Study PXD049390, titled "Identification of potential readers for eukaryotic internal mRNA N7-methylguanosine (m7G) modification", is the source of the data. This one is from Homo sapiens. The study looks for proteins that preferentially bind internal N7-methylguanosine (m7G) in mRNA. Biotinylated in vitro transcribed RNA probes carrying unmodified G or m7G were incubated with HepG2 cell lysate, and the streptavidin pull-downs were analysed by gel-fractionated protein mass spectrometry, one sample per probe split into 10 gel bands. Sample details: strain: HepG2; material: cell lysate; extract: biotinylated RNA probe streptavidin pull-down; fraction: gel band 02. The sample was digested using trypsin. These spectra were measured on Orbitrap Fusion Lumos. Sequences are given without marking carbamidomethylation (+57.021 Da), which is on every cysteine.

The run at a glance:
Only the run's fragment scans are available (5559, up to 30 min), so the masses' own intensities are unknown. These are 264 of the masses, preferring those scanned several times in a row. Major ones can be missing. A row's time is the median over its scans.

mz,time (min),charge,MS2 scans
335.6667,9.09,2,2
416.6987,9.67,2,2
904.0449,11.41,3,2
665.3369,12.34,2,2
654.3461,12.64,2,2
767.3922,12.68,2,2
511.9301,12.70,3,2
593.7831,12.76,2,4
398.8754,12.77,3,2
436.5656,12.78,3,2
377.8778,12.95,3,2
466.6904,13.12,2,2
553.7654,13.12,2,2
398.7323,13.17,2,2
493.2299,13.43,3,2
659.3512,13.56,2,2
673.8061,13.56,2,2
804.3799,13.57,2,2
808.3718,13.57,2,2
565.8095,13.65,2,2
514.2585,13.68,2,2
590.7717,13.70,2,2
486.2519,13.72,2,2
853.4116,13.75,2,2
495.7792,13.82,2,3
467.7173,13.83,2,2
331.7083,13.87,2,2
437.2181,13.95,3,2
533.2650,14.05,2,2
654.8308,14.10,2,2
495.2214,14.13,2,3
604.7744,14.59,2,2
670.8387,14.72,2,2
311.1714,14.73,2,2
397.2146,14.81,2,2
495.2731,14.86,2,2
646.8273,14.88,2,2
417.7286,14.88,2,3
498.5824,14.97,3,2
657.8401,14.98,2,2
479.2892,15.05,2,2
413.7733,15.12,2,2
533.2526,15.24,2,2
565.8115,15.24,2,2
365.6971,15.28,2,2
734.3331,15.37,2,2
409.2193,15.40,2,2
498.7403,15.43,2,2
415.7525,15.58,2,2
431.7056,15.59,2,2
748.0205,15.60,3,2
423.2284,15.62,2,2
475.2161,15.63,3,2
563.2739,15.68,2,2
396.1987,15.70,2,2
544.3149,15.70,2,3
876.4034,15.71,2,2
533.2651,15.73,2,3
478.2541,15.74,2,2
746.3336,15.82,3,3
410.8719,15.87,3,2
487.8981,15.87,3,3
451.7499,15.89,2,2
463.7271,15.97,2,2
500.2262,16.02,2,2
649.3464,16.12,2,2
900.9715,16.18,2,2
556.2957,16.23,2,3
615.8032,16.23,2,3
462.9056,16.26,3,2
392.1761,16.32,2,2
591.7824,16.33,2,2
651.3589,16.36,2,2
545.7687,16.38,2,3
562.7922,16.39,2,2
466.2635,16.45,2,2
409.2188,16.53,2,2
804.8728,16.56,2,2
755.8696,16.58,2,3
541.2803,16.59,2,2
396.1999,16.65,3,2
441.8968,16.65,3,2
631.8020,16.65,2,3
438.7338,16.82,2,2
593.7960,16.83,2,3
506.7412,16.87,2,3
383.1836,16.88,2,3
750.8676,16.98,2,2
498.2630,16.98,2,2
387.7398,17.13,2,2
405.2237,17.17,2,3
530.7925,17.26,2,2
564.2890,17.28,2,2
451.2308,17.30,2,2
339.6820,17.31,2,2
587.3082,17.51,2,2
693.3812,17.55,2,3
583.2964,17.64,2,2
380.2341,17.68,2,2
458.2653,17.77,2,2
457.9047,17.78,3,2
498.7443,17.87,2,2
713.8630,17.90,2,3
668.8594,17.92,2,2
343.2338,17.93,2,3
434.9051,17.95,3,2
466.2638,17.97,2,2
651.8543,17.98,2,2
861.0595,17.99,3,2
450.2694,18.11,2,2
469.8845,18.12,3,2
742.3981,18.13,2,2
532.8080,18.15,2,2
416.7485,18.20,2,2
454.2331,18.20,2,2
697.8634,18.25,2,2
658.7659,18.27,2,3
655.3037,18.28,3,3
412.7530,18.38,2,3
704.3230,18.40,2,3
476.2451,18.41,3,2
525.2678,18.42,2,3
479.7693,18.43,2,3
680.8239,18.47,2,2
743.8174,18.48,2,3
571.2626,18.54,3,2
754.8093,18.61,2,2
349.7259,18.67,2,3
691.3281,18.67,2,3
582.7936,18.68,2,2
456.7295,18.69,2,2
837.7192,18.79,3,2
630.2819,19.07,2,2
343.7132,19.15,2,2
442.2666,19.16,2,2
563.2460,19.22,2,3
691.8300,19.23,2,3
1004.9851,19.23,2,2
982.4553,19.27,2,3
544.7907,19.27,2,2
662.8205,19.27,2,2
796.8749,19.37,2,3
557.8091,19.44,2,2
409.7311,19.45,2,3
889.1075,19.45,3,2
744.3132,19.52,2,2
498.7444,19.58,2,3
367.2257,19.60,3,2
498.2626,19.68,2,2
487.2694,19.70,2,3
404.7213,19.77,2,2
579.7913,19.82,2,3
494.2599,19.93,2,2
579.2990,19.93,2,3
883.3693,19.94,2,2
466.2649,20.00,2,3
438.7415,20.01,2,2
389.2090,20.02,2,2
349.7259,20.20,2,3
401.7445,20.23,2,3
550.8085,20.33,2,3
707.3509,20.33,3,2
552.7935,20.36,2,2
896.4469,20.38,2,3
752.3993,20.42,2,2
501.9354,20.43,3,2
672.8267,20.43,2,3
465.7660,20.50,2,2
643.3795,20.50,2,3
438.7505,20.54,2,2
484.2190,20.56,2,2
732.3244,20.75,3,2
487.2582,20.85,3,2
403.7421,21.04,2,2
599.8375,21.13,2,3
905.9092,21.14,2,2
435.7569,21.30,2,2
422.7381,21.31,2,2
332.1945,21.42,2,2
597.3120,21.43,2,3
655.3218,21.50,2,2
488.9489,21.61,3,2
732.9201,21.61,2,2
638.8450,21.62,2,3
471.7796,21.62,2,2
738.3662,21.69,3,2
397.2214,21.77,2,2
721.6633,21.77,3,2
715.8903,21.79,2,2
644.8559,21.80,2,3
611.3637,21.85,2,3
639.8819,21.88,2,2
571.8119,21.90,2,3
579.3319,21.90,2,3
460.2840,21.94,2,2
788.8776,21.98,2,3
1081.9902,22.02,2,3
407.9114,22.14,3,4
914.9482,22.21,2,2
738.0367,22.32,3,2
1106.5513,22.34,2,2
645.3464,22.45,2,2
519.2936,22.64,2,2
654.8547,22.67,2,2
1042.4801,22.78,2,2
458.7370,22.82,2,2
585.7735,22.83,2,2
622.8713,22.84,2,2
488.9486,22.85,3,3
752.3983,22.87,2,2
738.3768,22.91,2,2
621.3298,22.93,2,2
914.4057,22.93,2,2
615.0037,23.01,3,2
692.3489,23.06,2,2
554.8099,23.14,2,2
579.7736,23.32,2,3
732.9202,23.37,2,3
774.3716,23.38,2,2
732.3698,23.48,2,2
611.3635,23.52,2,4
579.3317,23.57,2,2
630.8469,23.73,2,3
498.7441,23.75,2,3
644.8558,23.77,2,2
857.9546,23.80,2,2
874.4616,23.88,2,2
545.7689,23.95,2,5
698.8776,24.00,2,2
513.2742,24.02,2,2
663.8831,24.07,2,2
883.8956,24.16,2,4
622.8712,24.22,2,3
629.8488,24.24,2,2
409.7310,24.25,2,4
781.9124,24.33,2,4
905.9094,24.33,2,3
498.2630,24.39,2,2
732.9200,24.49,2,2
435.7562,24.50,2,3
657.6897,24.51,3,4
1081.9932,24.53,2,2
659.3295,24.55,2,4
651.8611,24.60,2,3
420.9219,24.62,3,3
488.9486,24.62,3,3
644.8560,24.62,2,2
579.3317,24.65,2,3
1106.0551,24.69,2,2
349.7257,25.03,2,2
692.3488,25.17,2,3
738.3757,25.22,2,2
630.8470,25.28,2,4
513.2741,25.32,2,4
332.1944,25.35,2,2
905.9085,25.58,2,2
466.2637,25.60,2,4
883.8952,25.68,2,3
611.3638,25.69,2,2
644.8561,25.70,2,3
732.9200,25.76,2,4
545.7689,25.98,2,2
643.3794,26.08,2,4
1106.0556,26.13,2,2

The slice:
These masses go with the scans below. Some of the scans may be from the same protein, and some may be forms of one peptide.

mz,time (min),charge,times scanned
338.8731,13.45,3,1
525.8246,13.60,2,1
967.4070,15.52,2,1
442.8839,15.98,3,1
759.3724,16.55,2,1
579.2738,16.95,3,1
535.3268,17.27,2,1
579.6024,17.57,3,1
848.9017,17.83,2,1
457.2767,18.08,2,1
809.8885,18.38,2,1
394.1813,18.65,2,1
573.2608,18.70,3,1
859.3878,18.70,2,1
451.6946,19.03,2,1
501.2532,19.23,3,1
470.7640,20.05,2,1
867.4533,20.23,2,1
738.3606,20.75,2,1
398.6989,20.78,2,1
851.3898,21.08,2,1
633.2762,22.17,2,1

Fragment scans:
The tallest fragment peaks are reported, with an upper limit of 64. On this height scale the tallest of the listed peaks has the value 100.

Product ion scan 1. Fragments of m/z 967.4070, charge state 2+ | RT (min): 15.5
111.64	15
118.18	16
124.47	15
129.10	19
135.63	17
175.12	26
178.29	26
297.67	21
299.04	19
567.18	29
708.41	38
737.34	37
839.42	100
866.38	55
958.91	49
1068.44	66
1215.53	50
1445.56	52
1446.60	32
Best match: KSSADTEFSDECTTAER (fairly high, 90%)
Matched peaks:
111.64	15	?
118.18	16	?
124.47	15	?
129.10	19	?
135.63	17	?
175.12	26	y1+
178.29	26	?
297.67	21	?
299.04	19	?
567.18	29	?
708.41	38	?
737.34	37	?
839.42	100	?
866.38	55	b8+
958.91	49	precursor-NH3++
1068.44	66	b10+
1215.53	50	?
1445.56	52	y12+
1446.60	32	?

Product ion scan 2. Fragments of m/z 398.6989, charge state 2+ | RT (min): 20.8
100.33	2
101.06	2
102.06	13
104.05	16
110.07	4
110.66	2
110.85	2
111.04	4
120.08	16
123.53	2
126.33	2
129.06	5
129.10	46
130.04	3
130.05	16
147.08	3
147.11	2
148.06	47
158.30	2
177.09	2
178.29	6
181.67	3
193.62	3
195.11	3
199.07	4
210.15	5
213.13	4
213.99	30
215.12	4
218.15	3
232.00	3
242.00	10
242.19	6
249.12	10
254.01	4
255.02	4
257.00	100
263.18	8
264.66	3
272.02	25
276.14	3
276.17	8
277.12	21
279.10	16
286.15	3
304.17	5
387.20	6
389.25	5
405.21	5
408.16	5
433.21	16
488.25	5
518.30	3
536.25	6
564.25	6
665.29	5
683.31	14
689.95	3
Best match: not identified

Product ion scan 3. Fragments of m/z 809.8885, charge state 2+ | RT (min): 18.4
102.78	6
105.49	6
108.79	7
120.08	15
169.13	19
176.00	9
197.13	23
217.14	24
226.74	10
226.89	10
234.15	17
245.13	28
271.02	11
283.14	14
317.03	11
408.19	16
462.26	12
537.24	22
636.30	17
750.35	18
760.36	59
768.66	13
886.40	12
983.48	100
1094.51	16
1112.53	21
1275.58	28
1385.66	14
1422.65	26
Best match: VPFYEPSHAEEVSK (high, 99%)
Matched peaks:
102.78	6	?
105.49	6	?
108.79	7	?
120.08	15	Imm-F
169.13	19	a2+
176.00	9	?
197.13	23	b2+
217.14	24	internal PF-CO
226.74	10	?
226.89	10	?
234.15	17	y2+
245.13	28	internal PF
271.02	11	?
283.14	14	?
317.03	11	?
408.19	16	internal PFY
462.26	12	y4+
537.24	22	internal PFYE
636.30	17	b5+
750.35	18	?
760.36	59	y13++
768.66	13	?
886.40	12	?
983.48	100	y9+
1094.51	16	y10-H2O+
1112.53	21	y10+
1275.58	28	y11+
1385.66	14	b12+
1422.65	26	y12+

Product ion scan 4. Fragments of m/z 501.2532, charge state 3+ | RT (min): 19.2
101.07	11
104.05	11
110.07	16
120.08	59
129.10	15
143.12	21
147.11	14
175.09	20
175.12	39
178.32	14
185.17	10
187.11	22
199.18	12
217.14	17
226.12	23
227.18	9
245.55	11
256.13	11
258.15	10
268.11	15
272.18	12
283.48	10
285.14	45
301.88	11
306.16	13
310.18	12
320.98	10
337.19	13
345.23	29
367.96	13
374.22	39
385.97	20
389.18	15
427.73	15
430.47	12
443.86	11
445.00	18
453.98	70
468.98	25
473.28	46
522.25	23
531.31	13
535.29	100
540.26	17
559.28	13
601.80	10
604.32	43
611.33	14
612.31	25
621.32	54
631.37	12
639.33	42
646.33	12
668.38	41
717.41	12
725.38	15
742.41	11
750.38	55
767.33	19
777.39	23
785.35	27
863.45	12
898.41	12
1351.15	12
Best match: HSETSATALMVAAGR (fairly high, 90%)
Matched peaks:
101.07	11	?
104.05	11	Imm-M
110.07	16	Imm-H
120.08	59	?
129.10	15	?
143.12	21	?
147.11	14	?
175.09	20	?
175.12	39	y1+
178.32	14	?
185.17	10	?
187.11	22	?
199.18	12	?
217.14	17	?
226.12	23	?
227.18	9	?
245.55	11	?
256.13	11	?
258.15	10	?
268.11	15	?
272.18	12	?
283.48	10	?
285.14	45	?
301.88	11	?
306.16	13	?
310.18	12	?
320.98	10	?
337.19	13	?
345.23	29	?
367.96	13	?
374.22	39	y4+
385.97	20	?
389.18	15	?
427.73	15	?
430.47	12	?
443.86	11	?
445.00	18	?
453.98	70	?
468.98	25	?
473.28	46	y5+
522.25	23	?
531.31	13	?
535.29	100	?
540.26	17	?
559.28	13	?
601.80	10	?
604.32	43	y6+
611.33	14	?
612.31	25	?
621.32	54	?
631.37	12	?
639.33	42	y13++
646.33	12	?
668.38	41	?
717.41	12	y7+
725.38	15	?
742.41	11	?
750.38	55	?
767.33	19	b8-H2O+
777.39	23	?
785.35	27	b8+
863.45	12	?
898.41	12	?
1351.15	12	?

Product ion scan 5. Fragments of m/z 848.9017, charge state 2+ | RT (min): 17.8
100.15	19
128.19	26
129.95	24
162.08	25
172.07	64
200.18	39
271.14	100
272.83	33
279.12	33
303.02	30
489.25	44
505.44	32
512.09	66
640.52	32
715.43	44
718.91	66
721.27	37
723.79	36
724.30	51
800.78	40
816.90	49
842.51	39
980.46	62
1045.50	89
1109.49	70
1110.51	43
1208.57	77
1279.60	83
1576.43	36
Best match: GNVFAVEAENREM[Oxidation]SK (fairly high, 90%)
Matched peaks:
100.15	19	?
128.19	26	?
129.95	24	?
162.08	25	?
172.07	64	b2+
200.18	39	?
271.14	100	b3+
272.83	33	?
279.12	33	?
303.02	30	?
489.25	44	b5+
505.44	32	?
512.09	66	?
640.52	32	?
715.43	44	?
718.91	66	?
721.27	37	?
723.79	36	?
724.30	51	?
800.78	40	?
816.90	49	precursor-CH4SO++
842.51	39	?
980.46	62	y8+
1045.50	89	y9-CH4SO+
1109.49	70	y9+
1110.51	43	?
1208.57	77	y10+
1279.60	83	y11+
1576.43	36	?

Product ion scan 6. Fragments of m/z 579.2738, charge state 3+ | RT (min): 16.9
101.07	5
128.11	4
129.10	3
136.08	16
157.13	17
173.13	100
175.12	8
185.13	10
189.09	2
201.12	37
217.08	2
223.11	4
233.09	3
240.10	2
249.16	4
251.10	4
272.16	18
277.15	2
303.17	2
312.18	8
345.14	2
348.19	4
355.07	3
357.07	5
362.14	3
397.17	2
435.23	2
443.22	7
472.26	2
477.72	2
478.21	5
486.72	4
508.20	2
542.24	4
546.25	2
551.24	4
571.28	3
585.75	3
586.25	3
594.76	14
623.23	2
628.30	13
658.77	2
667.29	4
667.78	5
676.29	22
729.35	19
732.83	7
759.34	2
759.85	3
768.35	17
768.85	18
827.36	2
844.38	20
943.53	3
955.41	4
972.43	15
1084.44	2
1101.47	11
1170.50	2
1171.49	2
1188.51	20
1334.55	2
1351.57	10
Best match: TVAIYSEQDTGQMHR (high, 99%)
Matched peaks:
101.07	5	Imm-Q
128.11	4	?
129.10	3	?
136.08	16	Imm-Y
157.13	17	internal AI-CO
173.13	100	a2+
175.12	8	y1+
185.13	10	internal AI
189.09	2	internal SE-CO
201.12	37	b2+
217.08	2	internal SE
223.11	4	internal YS-CO
233.09	3	internal YS-H2O
240.10	2	?
249.16	4	internal IY-CO
251.10	4	internal YS
272.16	18	b3+
277.15	2	internal IY
303.17	2	?
312.18	8	y2+
345.14	2	internal SEQ
348.19	4	internal AIY
355.07	3	?
357.07	5	?
362.14	3	?
397.17	2	?
435.23	2	internal AIYS
443.22	7	y3+
472.26	2	?
477.72	2	y8-H2O++
478.21	5	y8-NH3++
486.72	4	y8++
508.20	2	internal YSEQ
542.24	4	y9-H2O++
546.25	2	?
551.24	4	y9++
571.28	3	y4+
585.75	3	y10-H2O++
586.25	3	y10-H2O++ M+1
594.76	14	y10++
623.23	2	?
628.30	13	y5+
658.77	2	?
667.29	4	y11-H2O++
667.78	5	y11-H2O++ M+1
676.29	22	y11++
729.35	19	y6+
732.83	7	y12++
759.34	2	y13-H2O++
759.85	3	y13-H2O++ M+1
768.35	17	y13++
768.85	18	y13++ M+1
827.36	2	?
844.38	20	y7+
943.53	3	?
955.41	4	y8-NH3+
972.43	15	y8+
1084.44	2	y9-NH3+
1101.47	11	y9+
1170.50	2	y10-H2O+
1171.49	2	y10-NH3+
1188.51	20	y10+
1334.55	2	y11-NH3+
1351.57	10	y11+

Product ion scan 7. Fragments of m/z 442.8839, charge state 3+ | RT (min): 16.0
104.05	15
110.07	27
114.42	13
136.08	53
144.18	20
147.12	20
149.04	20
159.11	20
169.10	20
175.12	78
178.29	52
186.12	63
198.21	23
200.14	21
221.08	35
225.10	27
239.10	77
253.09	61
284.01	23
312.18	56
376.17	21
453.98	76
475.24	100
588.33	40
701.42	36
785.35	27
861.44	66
Best match: NVDHCLLYHR (high, 99%)
Matched peaks:
104.05	15	?
110.07	27	Imm-H
114.42	13	?
136.08	53	Imm-Y
144.18	20	?
147.12	20	?
149.04	20	?
159.11	20	?
169.10	20	?
175.12	78	y1+
178.29	52	?
186.12	63	a2+
198.21	23	?
200.14	21	?
221.08	35	?
225.10	27	internal DH-CO
239.10	77	?
253.09	61	internal DH
284.01	23	?
312.18	56	y2+
376.17	21	?
453.98	76	?
475.24	100	y3+
588.33	40	y4+
701.42	36	?
785.35	27	?
861.44	66	y6+

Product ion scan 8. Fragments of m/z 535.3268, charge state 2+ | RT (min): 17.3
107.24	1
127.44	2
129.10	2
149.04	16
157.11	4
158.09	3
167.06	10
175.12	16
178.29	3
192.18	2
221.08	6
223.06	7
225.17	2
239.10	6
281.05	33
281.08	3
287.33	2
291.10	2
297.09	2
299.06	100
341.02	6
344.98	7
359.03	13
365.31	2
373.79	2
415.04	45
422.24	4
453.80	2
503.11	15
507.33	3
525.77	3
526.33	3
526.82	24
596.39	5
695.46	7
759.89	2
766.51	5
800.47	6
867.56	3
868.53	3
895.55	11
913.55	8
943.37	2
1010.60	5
Best match: RLAAIAVAER (fairly high, 90%)
Matched peaks:
107.24	1	?
127.44	2	?
129.10	2	?
149.04	16	?
157.11	4	y1-H2O+
158.09	3	y1-NH3+
167.06	10	?
175.12	16	y1+
178.29	3	?
192.18	2	?
221.08	6	?
223.06	7	?
225.17	2	?
239.10	6	?
281.05	33	?
281.08	3	?
287.33	2	?
291.10	2	?
297.09	2	?
299.06	100	?
341.02	6	?
344.98	7	?
359.03	13	?
365.31	2	?
373.79	2	?
415.04	45	?
422.24	4	?
453.80	2	?
503.11	15	?
507.33	3	b5-H2O+
525.77	3	?
526.33	3	precursor-H2O++
526.82	24	precursor-NH3++
596.39	5	b6+
695.46	7	b7+
759.89	2	?
766.51	5	b8+
800.47	6	y8+
867.56	3	?
868.53	3	?
895.55	11	b9+
913.55	8	y9+
943.37	2	?
1010.60	5	?

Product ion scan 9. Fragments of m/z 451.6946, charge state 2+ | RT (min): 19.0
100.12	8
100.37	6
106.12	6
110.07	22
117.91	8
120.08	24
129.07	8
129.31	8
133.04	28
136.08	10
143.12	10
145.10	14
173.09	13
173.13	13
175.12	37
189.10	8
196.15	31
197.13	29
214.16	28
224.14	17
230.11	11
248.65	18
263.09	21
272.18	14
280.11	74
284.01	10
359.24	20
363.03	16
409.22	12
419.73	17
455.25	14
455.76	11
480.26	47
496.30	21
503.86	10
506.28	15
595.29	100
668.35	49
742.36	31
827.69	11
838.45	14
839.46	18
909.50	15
Best match: CFDASFR (fairly high, 90%)
Matched peaks:
100.12	8	?
100.37	6	?
106.12	6	?
110.07	22	?
117.91	8	?
120.08	24	Imm-F
129.07	8	?
129.31	8	?
133.04	28	a1+
136.08	10	?
143.12	10	?
145.10	14	?
173.09	13	?
173.13	13	?
175.12	37	y1+
189.10	8	?
196.15	31	?
197.13	29	?
214.16	28	?
224.14	17	?
230.11	11	?
248.65	18	?
263.09	21	?
272.18	14	?
280.11	74	a2+
284.01	10	?
359.24	20	?
363.03	16	?
409.22	12	y3+
419.73	17	?
455.25	14	?
455.76	11	?
480.26	47	y4+
496.30	21	?
503.86	10	?
506.28	15	?
595.29	100	y5+
668.35	49	?
742.36	31	y6+
827.69	11	?
838.45	14	?
839.46	18	?
909.50	15	?

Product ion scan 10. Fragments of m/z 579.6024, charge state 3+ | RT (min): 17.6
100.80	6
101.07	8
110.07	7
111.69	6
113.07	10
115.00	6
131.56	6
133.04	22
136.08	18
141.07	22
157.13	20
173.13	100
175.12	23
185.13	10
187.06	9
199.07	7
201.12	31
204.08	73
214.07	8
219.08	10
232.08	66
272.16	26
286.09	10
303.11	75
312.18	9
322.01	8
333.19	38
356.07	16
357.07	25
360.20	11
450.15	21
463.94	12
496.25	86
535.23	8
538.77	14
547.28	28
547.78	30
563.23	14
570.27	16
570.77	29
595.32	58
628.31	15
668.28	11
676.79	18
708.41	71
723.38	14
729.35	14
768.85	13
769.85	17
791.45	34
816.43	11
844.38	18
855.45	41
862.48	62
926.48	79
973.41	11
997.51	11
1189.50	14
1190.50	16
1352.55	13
Relative to scan 6, this peptide measures about 0.99 Da heavier. Recurring here: that scan's b2+, b3+, y1+, y2+, y5+, y6+ and y7+. Shifted by that mass, divided by the ion's charge: that scan's y8+ to 973.41, y10+ to 1189.50, y11+ to 1352.55, y11++ to 676.79, y13++ to 768.85.
Best match: TVAIYSEQ[Deamidated]DTGQMHR (high, 98%)
Matched peaks:
100.80	6	?
101.07	8	Imm-Q
110.07	7	Imm-H
111.69	6	?
113.07	10	?
115.00	6	?
131.56	6	?
133.04	22	?
136.08	18	Imm-Y
141.07	22	?
157.13	20	?
173.13	100	a2+
175.12	23	y1+
185.13	10	?
187.06	9	?
199.07	7	?
201.12	31	b2+
204.08	73	?
214.07	8	?
219.08	10	?
232.08	66	?
272.16	26	b3+
286.09	10	?
303.11	75	?
312.18	9	y2+
322.01	8	?
333.19	38	?
356.07	16	?
357.07	25	?
360.20	11	?
450.15	21	?
463.94	12	?
496.25	86	?
535.23	8	?
538.77	14	?
547.28	28	?
547.78	30	?
563.23	14	?
570.27	16	?
570.77	29	?
595.32	58	?
628.31	15	y5+
668.28	11	y11-NH3++
676.79	18	y11++
708.41	71	?
723.38	14	?
729.35	14	y6+
768.85	13	y13++
769.85	17	?
791.45	34	?
816.43	11	?
844.38	18	y7+
855.45	41	?
862.48	62	?
926.48	79	?
973.41	11	y8+
997.51	11	?
1189.50	14	y10+
1190.50	16	y10+ M+1
1352.55	13	y11+

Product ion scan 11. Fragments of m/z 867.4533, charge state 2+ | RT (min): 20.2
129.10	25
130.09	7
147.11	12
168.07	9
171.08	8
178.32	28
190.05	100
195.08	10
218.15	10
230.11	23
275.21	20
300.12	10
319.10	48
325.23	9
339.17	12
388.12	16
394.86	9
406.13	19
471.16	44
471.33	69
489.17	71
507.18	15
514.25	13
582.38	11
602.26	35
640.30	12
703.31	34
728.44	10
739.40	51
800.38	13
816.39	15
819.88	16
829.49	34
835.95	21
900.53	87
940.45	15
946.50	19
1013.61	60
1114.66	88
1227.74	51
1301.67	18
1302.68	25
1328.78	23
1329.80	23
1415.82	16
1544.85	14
Best match: [Acetyl]-M[Oxidation]ESTLTLATEQPVKK (high, 99%)
Matched peaks:
129.10	25	y1-H2O+
130.09	7	y1-NH3+
147.11	12	y1+
168.07	9	?
171.08	8	?
178.32	28	?
190.05	100	b1+
195.08	10	?
218.15	10	?
230.11	23	?
275.21	20	y2+
300.12	10	?
319.10	48	b2+
325.23	9	internal PVK
339.17	12	?
388.12	16	b3-H2O+
394.86	9	?
406.13	19	b3+
471.16	44	?
471.33	69	y4+
489.17	71	b4-H2O+
507.18	15	b4+
514.25	13	?
582.38	11	?
602.26	35	b5-H2O+
640.30	12	?
703.31	34	b6-H2O+
728.44	10	y6+
739.40	51	?
800.38	13	?
816.39	15	b7-H2O+
819.88	16	?
829.49	34	y7+
835.95	21	?
900.53	87	y8+
940.45	15	?
946.50	19	?
1013.61	60	y9+
1114.66	88	y10+
1227.74	51	y11+
1301.67	18	?
1302.68	25	?
1328.78	23	y12+
1329.80	23	y12+ M+1
1415.82	16	y13+
1544.85	14	y14+

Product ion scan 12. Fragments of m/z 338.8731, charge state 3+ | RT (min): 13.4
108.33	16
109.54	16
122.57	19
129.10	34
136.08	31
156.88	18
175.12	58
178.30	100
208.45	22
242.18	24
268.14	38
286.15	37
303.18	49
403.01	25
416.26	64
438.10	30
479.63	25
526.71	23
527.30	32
Best match: KIQTQLQR (high, 98%)
Matched peaks:
108.33	16	?
109.54	16	?
122.57	19	?
129.10	34	?
136.08	31	?
156.88	18	?
175.12	58	y1+
178.30	100	?
208.45	22	?
242.18	24	b2+
268.14	38	?
286.15	37	y2-NH3+
303.18	49	y2+
403.01	25	?
416.26	64	y3+
438.10	30	?
479.63	25	?
526.71	23	?
527.30	32	y4-NH3+

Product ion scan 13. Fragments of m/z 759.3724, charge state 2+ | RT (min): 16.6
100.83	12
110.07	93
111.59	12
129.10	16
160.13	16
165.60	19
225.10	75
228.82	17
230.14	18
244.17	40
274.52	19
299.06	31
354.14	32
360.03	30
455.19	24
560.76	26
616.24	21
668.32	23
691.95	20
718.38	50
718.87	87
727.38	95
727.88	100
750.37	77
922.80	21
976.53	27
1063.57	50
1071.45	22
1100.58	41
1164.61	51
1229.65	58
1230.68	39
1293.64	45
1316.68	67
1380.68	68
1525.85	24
Best match: HSETSATALM[Oxidation]VAAGR (fairly high, 90%)
Matched peaks:
100.83	12	?
110.07	93	Imm-H
111.59	12	?
129.10	16	?
160.13	16	?
165.60	19	?
225.10	75	b2+
228.82	17	?
230.14	18	?
244.17	40	?
274.52	19	?
299.06	31	?
354.14	32	b3+
360.03	30	?
455.19	24	b4+
560.76	26	?
616.24	21	?
668.32	23	?
691.95	20	?
718.38	50	?
718.87	87	?
727.38	95	precursor-CH4SO++
727.88	100	precursor-CH4SO++ M+1
750.37	77	precursor-H2O++
922.80	21	?
976.53	27	y10+
1063.57	50	y11+
1071.45	22	?
1100.58	41	?
1164.61	51	y12+
1229.65	58	y13-CH4SO+
1230.68	39	?
1293.64	45	y13+
1316.68	67	y14-CH4SO+
1380.68	68	y14+
1525.85	24	?

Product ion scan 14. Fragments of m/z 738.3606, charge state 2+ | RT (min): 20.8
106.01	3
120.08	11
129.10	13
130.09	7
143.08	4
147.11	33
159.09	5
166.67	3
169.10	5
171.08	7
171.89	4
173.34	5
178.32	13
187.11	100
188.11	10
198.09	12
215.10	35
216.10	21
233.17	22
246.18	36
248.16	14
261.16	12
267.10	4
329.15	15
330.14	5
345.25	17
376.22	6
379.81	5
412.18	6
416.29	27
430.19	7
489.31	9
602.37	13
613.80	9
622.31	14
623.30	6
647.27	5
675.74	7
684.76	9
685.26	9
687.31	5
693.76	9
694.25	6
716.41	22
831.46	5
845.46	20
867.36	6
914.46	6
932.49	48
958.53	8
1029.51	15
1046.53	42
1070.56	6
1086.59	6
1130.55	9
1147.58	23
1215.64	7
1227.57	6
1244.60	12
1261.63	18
Best match: DVNTNSENWAVVK (high, 99%)
Matched peaks:
106.01	3	?
120.08	11	?
129.10	13	y1-H2O+
130.09	7	y1-NH3+
143.08	4	?
147.11	33	y1+
159.09	5	Imm-W
166.67	3	?
169.10	5	?
171.08	7	?
171.89	4	?
173.34	5	?
178.32	13	?
187.11	100	a2+
188.11	10	internal NT-CO
198.09	12	internal NT-H2O
215.10	35	b2+
216.10	21	internal NT
233.17	22	?
246.18	36	y2+
248.16	14	?
261.16	12	?
267.10	4	?
329.15	15	b3+
330.14	5	internal NTN
345.25	17	y3+
376.22	6	?
379.81	5	?
412.18	6	b4-H2O+
416.29	27	y4+
430.19	7	b4+
489.31	9	?
602.37	13	y5+
613.80	9	?
622.31	14	y11-H2O++
623.30	6	?
647.27	5	?
675.74	7	?
684.76	9	?
685.26	9	?
687.31	5	?
693.76	9	?
694.25	6	?
716.41	22	y6+
831.46	5	?
845.46	20	y7+
867.36	6	?
914.46	6	?
932.49	48	y8+
958.53	8	?
1029.51	15	y9-NH3+
1046.53	42	y9+
1070.56	6	?
1086.59	6	?
1130.55	9	y10-NH3+
1147.58	23	y10+
1215.64	7	?
1227.57	6	?
1244.60	12	y11-NH3+
1261.63	18	y11+
Probably co-isolated: FLEQQNQVLQTK, 2+, precursor 738.39. Ions: y2+ 248.16, b2+ 261.16, y3+ 376.22, y4+ 489.31, y8+ 958.53, y9+ 1086.59, y10+ 1215.64

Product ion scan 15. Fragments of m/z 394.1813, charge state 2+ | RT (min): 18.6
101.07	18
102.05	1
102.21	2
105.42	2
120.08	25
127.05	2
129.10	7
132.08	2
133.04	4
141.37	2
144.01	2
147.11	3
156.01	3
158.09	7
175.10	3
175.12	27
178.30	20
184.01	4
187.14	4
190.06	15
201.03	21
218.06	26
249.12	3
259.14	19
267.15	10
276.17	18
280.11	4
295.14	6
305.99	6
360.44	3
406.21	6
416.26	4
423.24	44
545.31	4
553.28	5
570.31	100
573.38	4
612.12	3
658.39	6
Best match: no confident match

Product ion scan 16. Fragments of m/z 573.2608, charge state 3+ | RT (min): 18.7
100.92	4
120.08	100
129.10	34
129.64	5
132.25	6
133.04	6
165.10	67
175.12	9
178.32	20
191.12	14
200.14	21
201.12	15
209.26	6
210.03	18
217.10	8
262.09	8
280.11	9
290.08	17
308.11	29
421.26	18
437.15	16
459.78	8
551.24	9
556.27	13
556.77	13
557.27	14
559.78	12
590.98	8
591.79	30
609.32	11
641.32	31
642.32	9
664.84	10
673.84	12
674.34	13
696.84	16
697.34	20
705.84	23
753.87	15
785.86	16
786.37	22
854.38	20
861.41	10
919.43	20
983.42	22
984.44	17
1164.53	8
Best match: FCEVAKENGM[Oxidation]DVFR (high, 99%)
Matched peaks:
100.92	4	?
120.08	100	Imm-F
129.10	34	?
129.64	5	?
132.25	6	?
133.04	6	Imm-C(cam)
165.10	67	?
175.12	9	y1+
178.32	20	?
191.12	14	?
200.14	21	internal AK
201.12	15	?
209.26	6	?
210.03	18	?
217.10	8	?
262.09	8	internal CE-CO
280.11	9	a2+
290.08	17	internal CE
308.11	29	b2+
421.26	18	y3+
437.15	16	b3+
459.78	8	?
551.24	9	?
556.27	13	y9++
556.77	13	y9++ M+1
557.27	14	y9++ M+2
559.78	12	?
590.98	8	?
591.79	30	y10++
609.32	11	y11-CH4SO++
641.32	31	y11++
642.32	9	?
664.84	10	?
673.84	12	y12-CH4SO++
674.34	13	y12-CH4SO++ M+1
696.84	16	y12-H2O++
697.34	20	y12-NH3++
705.84	23	y12++
753.87	15	?
785.86	16	y13++
786.37	22	?
854.38	20	y7+
861.41	10	?
919.43	20	y8-CH4SO+
983.42	22	y8+
984.44	17	?
1164.53	8	?

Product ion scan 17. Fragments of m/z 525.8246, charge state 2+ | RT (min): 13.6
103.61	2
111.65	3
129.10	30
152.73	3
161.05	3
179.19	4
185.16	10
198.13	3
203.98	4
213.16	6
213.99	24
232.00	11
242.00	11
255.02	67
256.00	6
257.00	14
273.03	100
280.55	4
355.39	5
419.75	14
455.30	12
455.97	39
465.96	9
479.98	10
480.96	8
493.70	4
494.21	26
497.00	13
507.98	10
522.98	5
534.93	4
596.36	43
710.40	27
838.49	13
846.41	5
Best match: VLKNPPAGVR (fairly high, 90%)
Matched peaks:
103.61	2	?
111.65	3	?
129.10	30	?
152.73	3	?
161.05	3	?
179.19	4	?
185.16	10	a2+
198.13	3	?
203.98	4	?
213.16	6	b2+
213.99	24	?
232.00	11	?
242.00	11	?
255.02	67	?
256.00	6	?
257.00	14	?
273.03	100	?
280.55	4	?
355.39	5	?
419.75	14	y8++
455.30	12	b4+
455.97	39	?
465.96	9	?
479.98	10	?
480.96	8	?
493.70	4	?
494.21	26	?
497.00	13	?
507.98	10	?
522.98	5	?
534.93	4	?
596.36	43	y6+
710.40	27	y7+
838.49	13	y8+
846.41	5	?

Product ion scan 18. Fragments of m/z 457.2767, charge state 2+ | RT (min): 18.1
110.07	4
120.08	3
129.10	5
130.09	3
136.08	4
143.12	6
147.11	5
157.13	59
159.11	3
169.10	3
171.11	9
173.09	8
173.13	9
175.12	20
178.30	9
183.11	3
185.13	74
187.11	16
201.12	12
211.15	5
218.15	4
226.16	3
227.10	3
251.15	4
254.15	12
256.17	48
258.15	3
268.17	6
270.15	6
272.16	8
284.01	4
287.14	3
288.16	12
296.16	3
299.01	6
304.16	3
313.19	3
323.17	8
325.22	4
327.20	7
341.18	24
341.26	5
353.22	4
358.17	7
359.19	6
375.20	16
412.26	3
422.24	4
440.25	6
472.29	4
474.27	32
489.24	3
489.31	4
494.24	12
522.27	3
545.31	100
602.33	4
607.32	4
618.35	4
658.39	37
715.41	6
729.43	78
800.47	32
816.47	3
Best match: LAAIAVAER (high, 99%)
Matched peaks:
110.07	4	?
120.08	3	?
129.10	5	?
130.09	3	?
136.08	4	?
143.12	6	internal AV-CO
147.11	5	?
157.13	59	a2+
159.11	3	?
169.10	3	?
171.11	9	internal AV
173.09	8	?
173.13	9	?
175.12	20	y1+
178.30	9	?
183.11	3	?
185.13	74	b2+
187.11	16	?
201.12	12	?
211.15	5	?
218.15	4	?
226.16	3	?
227.10	3	?
251.15	4	?
254.15	12	?
256.17	48	b3+
258.15	3	?
268.17	6	?
270.15	6	?
272.16	8	?
284.01	4	?
287.14	3	y2-NH3+
288.16	12	?
296.16	3	?
299.01	6	?
304.16	3	y2+
313.19	3	?
323.17	8	?
325.22	4	?
327.20	7	internal AAIA
341.18	24	?
341.26	5	?
353.22	4	?
358.17	7	y3-NH3+
359.19	6	?
375.20	16	y3+
412.26	3	?
422.24	4	?
440.25	6	?
472.29	4	?
474.27	32	y4+
489.24	3	?
489.31	4	?
494.24	12	?
522.27	3	?
545.31	100	y5+
602.33	4	?
607.32	4	?
618.35	4	?
658.39	37	y6+
715.41	6	?
729.43	78	y7+
800.47	32	y8+
816.47	3	?

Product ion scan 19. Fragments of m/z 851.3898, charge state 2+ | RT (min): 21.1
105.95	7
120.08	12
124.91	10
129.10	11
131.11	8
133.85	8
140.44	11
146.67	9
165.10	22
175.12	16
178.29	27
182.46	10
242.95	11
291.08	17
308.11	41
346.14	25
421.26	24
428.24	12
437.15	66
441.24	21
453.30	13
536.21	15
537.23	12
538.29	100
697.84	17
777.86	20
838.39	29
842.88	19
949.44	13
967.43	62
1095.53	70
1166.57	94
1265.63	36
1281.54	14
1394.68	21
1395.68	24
Compared with scan 16, this peptide measures about 16.00 Da lighter. The peaks in common include scan 16's b2+, b3+, y1+ and y3+. Moved by the same mass, divided by the ion's charge: that scan's y7+ to 838.39, y8+ to 967.43, y12++ to 697.84, y13++ to 777.86.
Best match: FCEVAKENGMDVFR (high, 99%)
Matched peaks:
105.95	7	?
120.08	12	Imm-F
124.91	10	?
129.10	11	?
131.11	8	?
133.85	8	?
140.44	11	?
146.67	9	?
165.10	22	?
175.12	16	y1+
178.29	27	?
182.46	10	?
242.95	11	?
291.08	17	?
308.11	41	b2+
346.14	25	internal MDV
421.26	24	y3+
428.24	12	?
437.15	66	b3+
441.24	21	?
453.30	13	?
536.21	15	?
537.23	12	?
538.29	100	?
697.84	17	y12++
777.86	20	y13++
838.39	29	y7+
842.88	19	precursor-NH3++
949.44	13	?
967.43	62	y8+
1095.53	70	y9+
1166.57	94	y10+
1265.63	36	y11+
1281.54	14	b11+
1394.68	21	y12+
1395.68	24	y12+ M+1

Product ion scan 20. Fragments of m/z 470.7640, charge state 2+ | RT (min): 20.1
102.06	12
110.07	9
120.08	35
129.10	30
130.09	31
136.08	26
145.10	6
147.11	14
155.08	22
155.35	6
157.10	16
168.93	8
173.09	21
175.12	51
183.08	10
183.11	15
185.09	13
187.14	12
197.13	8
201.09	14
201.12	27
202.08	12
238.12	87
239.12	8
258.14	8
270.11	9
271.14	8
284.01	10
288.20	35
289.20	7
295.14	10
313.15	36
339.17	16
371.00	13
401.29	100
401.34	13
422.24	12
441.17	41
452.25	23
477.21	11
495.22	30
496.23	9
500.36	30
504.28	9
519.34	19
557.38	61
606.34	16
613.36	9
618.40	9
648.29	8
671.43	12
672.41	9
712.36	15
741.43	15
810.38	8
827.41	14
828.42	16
Best match: [Gln->pyro-Glu]-QASNGVLIR (high, 99%)
Matched peaks:
102.06	12	?
110.07	9	?
120.08	35	?
129.10	30	?
130.09	31	?
136.08	26	?
145.10	6	?
147.11	14	?
155.08	22	a2+
155.35	6	?
157.10	16	?
168.93	8	?
173.09	21	?
175.12	51	y1+
183.08	10	b2+
183.11	15	?
185.09	13	?
187.14	12	?
197.13	8	?
201.09	14	?
201.12	27	?
202.08	12	?
238.12	87	?
239.12	8	?
258.14	8	?
270.11	9	b3+
271.14	8	internal NGV
284.01	10	?
288.20	35	y2+
289.20	7	?
295.14	10	?
313.15	36	?
339.17	16	?
371.00	13	?
401.29	100	y3+
401.34	13	?
422.24	12	?
441.17	41	b5+
452.25	23	?
477.21	11	?
495.22	30	?
496.23	9	?
500.36	30	y4+
504.28	9	?
519.34	19	?
557.38	61	y5+
606.34	16	?
613.36	9	?
618.40	9	?
648.29	8	?
671.43	12	y6+
672.41	9	?
712.36	15	?
741.43	15	y7-NH3+
810.38	8	?
827.41	14	?
828.42	16	?

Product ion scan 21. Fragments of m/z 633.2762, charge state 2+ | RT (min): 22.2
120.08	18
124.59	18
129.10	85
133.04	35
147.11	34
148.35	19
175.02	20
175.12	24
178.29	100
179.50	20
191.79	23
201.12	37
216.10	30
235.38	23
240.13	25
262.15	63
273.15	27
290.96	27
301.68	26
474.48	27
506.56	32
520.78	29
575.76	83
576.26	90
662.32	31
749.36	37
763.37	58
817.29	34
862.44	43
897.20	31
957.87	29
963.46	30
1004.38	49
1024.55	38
Best match: not identified

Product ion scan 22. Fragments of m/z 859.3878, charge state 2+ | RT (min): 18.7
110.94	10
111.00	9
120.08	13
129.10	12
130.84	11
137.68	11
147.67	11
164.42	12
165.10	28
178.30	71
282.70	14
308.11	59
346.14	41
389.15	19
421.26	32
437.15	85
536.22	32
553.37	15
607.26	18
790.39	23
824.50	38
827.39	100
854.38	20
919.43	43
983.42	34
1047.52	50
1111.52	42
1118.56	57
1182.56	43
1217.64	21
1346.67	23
Same neutral mass as scan 16, in a different charge state and at about the same time. Shared peaks include scan 16's b2+, b3+, y3+, y7+ and y8+.
Best match: FCEVAKENGM[Oxidation]DVFR (high, 99%)
Matched peaks:
110.94	10	?
111.00	9	?
120.08	13	Imm-F
129.10	12	?
130.84	11	?
137.68	11	?
147.67	11	?
164.42	12	?
165.10	28	?
178.30	71	?
282.70	14	?
308.11	59	b2+
346.14	41	?
389.15	19	internal CEV
421.26	32	y3+
437.15	85	b3+
536.22	32	b4+
553.37	15	?
607.26	18	b5+
790.39	23	y7-CH4SO+
824.50	38	?
827.39	100	precursor-CH4SO++
854.38	20	y7+
919.43	43	y8-CH4SO+
983.42	34	y8+
1047.52	50	y9-CH4SO+
1111.52	42	y9+
1118.56	57	y10-CH4SO+
1182.56	43	y10+
1217.64	21	?
1346.67	23	y12-CH4SO+

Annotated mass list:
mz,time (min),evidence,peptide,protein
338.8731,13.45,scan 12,KIQTQLQR,ANPEP
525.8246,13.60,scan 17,VLKNPPAGVR,YTHDC2
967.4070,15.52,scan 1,KSSADTEFSDECTTAER,YTHDC2
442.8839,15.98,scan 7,NVDHCLLYHR,ENPP3
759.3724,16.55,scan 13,HSETSATALM[Oxidation]VAAGR,YTHDC2
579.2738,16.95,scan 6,TVAIYSEQDTGQMHR,PC
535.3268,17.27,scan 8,RLAAIAVAER,YTHDC2
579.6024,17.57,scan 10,TVAIYSEQ[Deamidated]DTGQMHR,PC
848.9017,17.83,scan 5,GNVFAVEAENREM[Oxidation]SK,YTHDC2
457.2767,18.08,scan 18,LAAIAVAER,YTHDC2
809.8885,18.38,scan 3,VPFYEPSHAEEVSK,ENPP3
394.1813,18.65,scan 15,no label,-
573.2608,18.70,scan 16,FCEVAKENGM[Oxidation]DVFR,PC
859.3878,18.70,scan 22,FCEVAKENGM[Oxidation]DVFR,PC
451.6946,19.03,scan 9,CFDASFR,ENPP3
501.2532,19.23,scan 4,HSETSATALMVAAGR,YTHDC2
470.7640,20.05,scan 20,[Gln->pyro-Glu]-QASNGVLIR,ANPEP
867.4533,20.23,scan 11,[Acetyl]-M[Oxidation]ESTLTLATEQPVKK,ENPP3
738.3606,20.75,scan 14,DVNTNSENWAVVK,YTHDC2
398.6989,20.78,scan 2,no label,-
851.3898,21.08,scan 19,FCEVAKENGMDVFR,PC
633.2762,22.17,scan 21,no label,-

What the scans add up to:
- Scans 1, 4, 5, 8, 13, 14, 17 and 18: 7 peptides of 3'-5' RNA helicase YTHDC2 (YTHDC2, Q9H6S0). These scans cover residues 151-165, 250-259, 503-517, 673-682, 960-972 and 1200-1216 of its 1430 residues.
- Scans 3, 7, 9 and 11: 4 peptides of Ectonucleotide pyrophosphatase/phosphodiesterase family member 3 (ENPP3, O14638). These scans cover residues 1-15, 58-64, 545-558 and 619-628 of its 875 residues.
- Scans 6, 10, 16, 19 and 22: 2 peptides of Pyruvate carboxylase, mitochondrial (PC, P11498). These scans cover residues 63-77 and 662-675 of its 1178 residues.
- Scans 12 and 20: 2 peptides of Aminopeptidase N (ANPEP, P15144). These scans cover residues 293-301 and 641-648 of its 967 residues.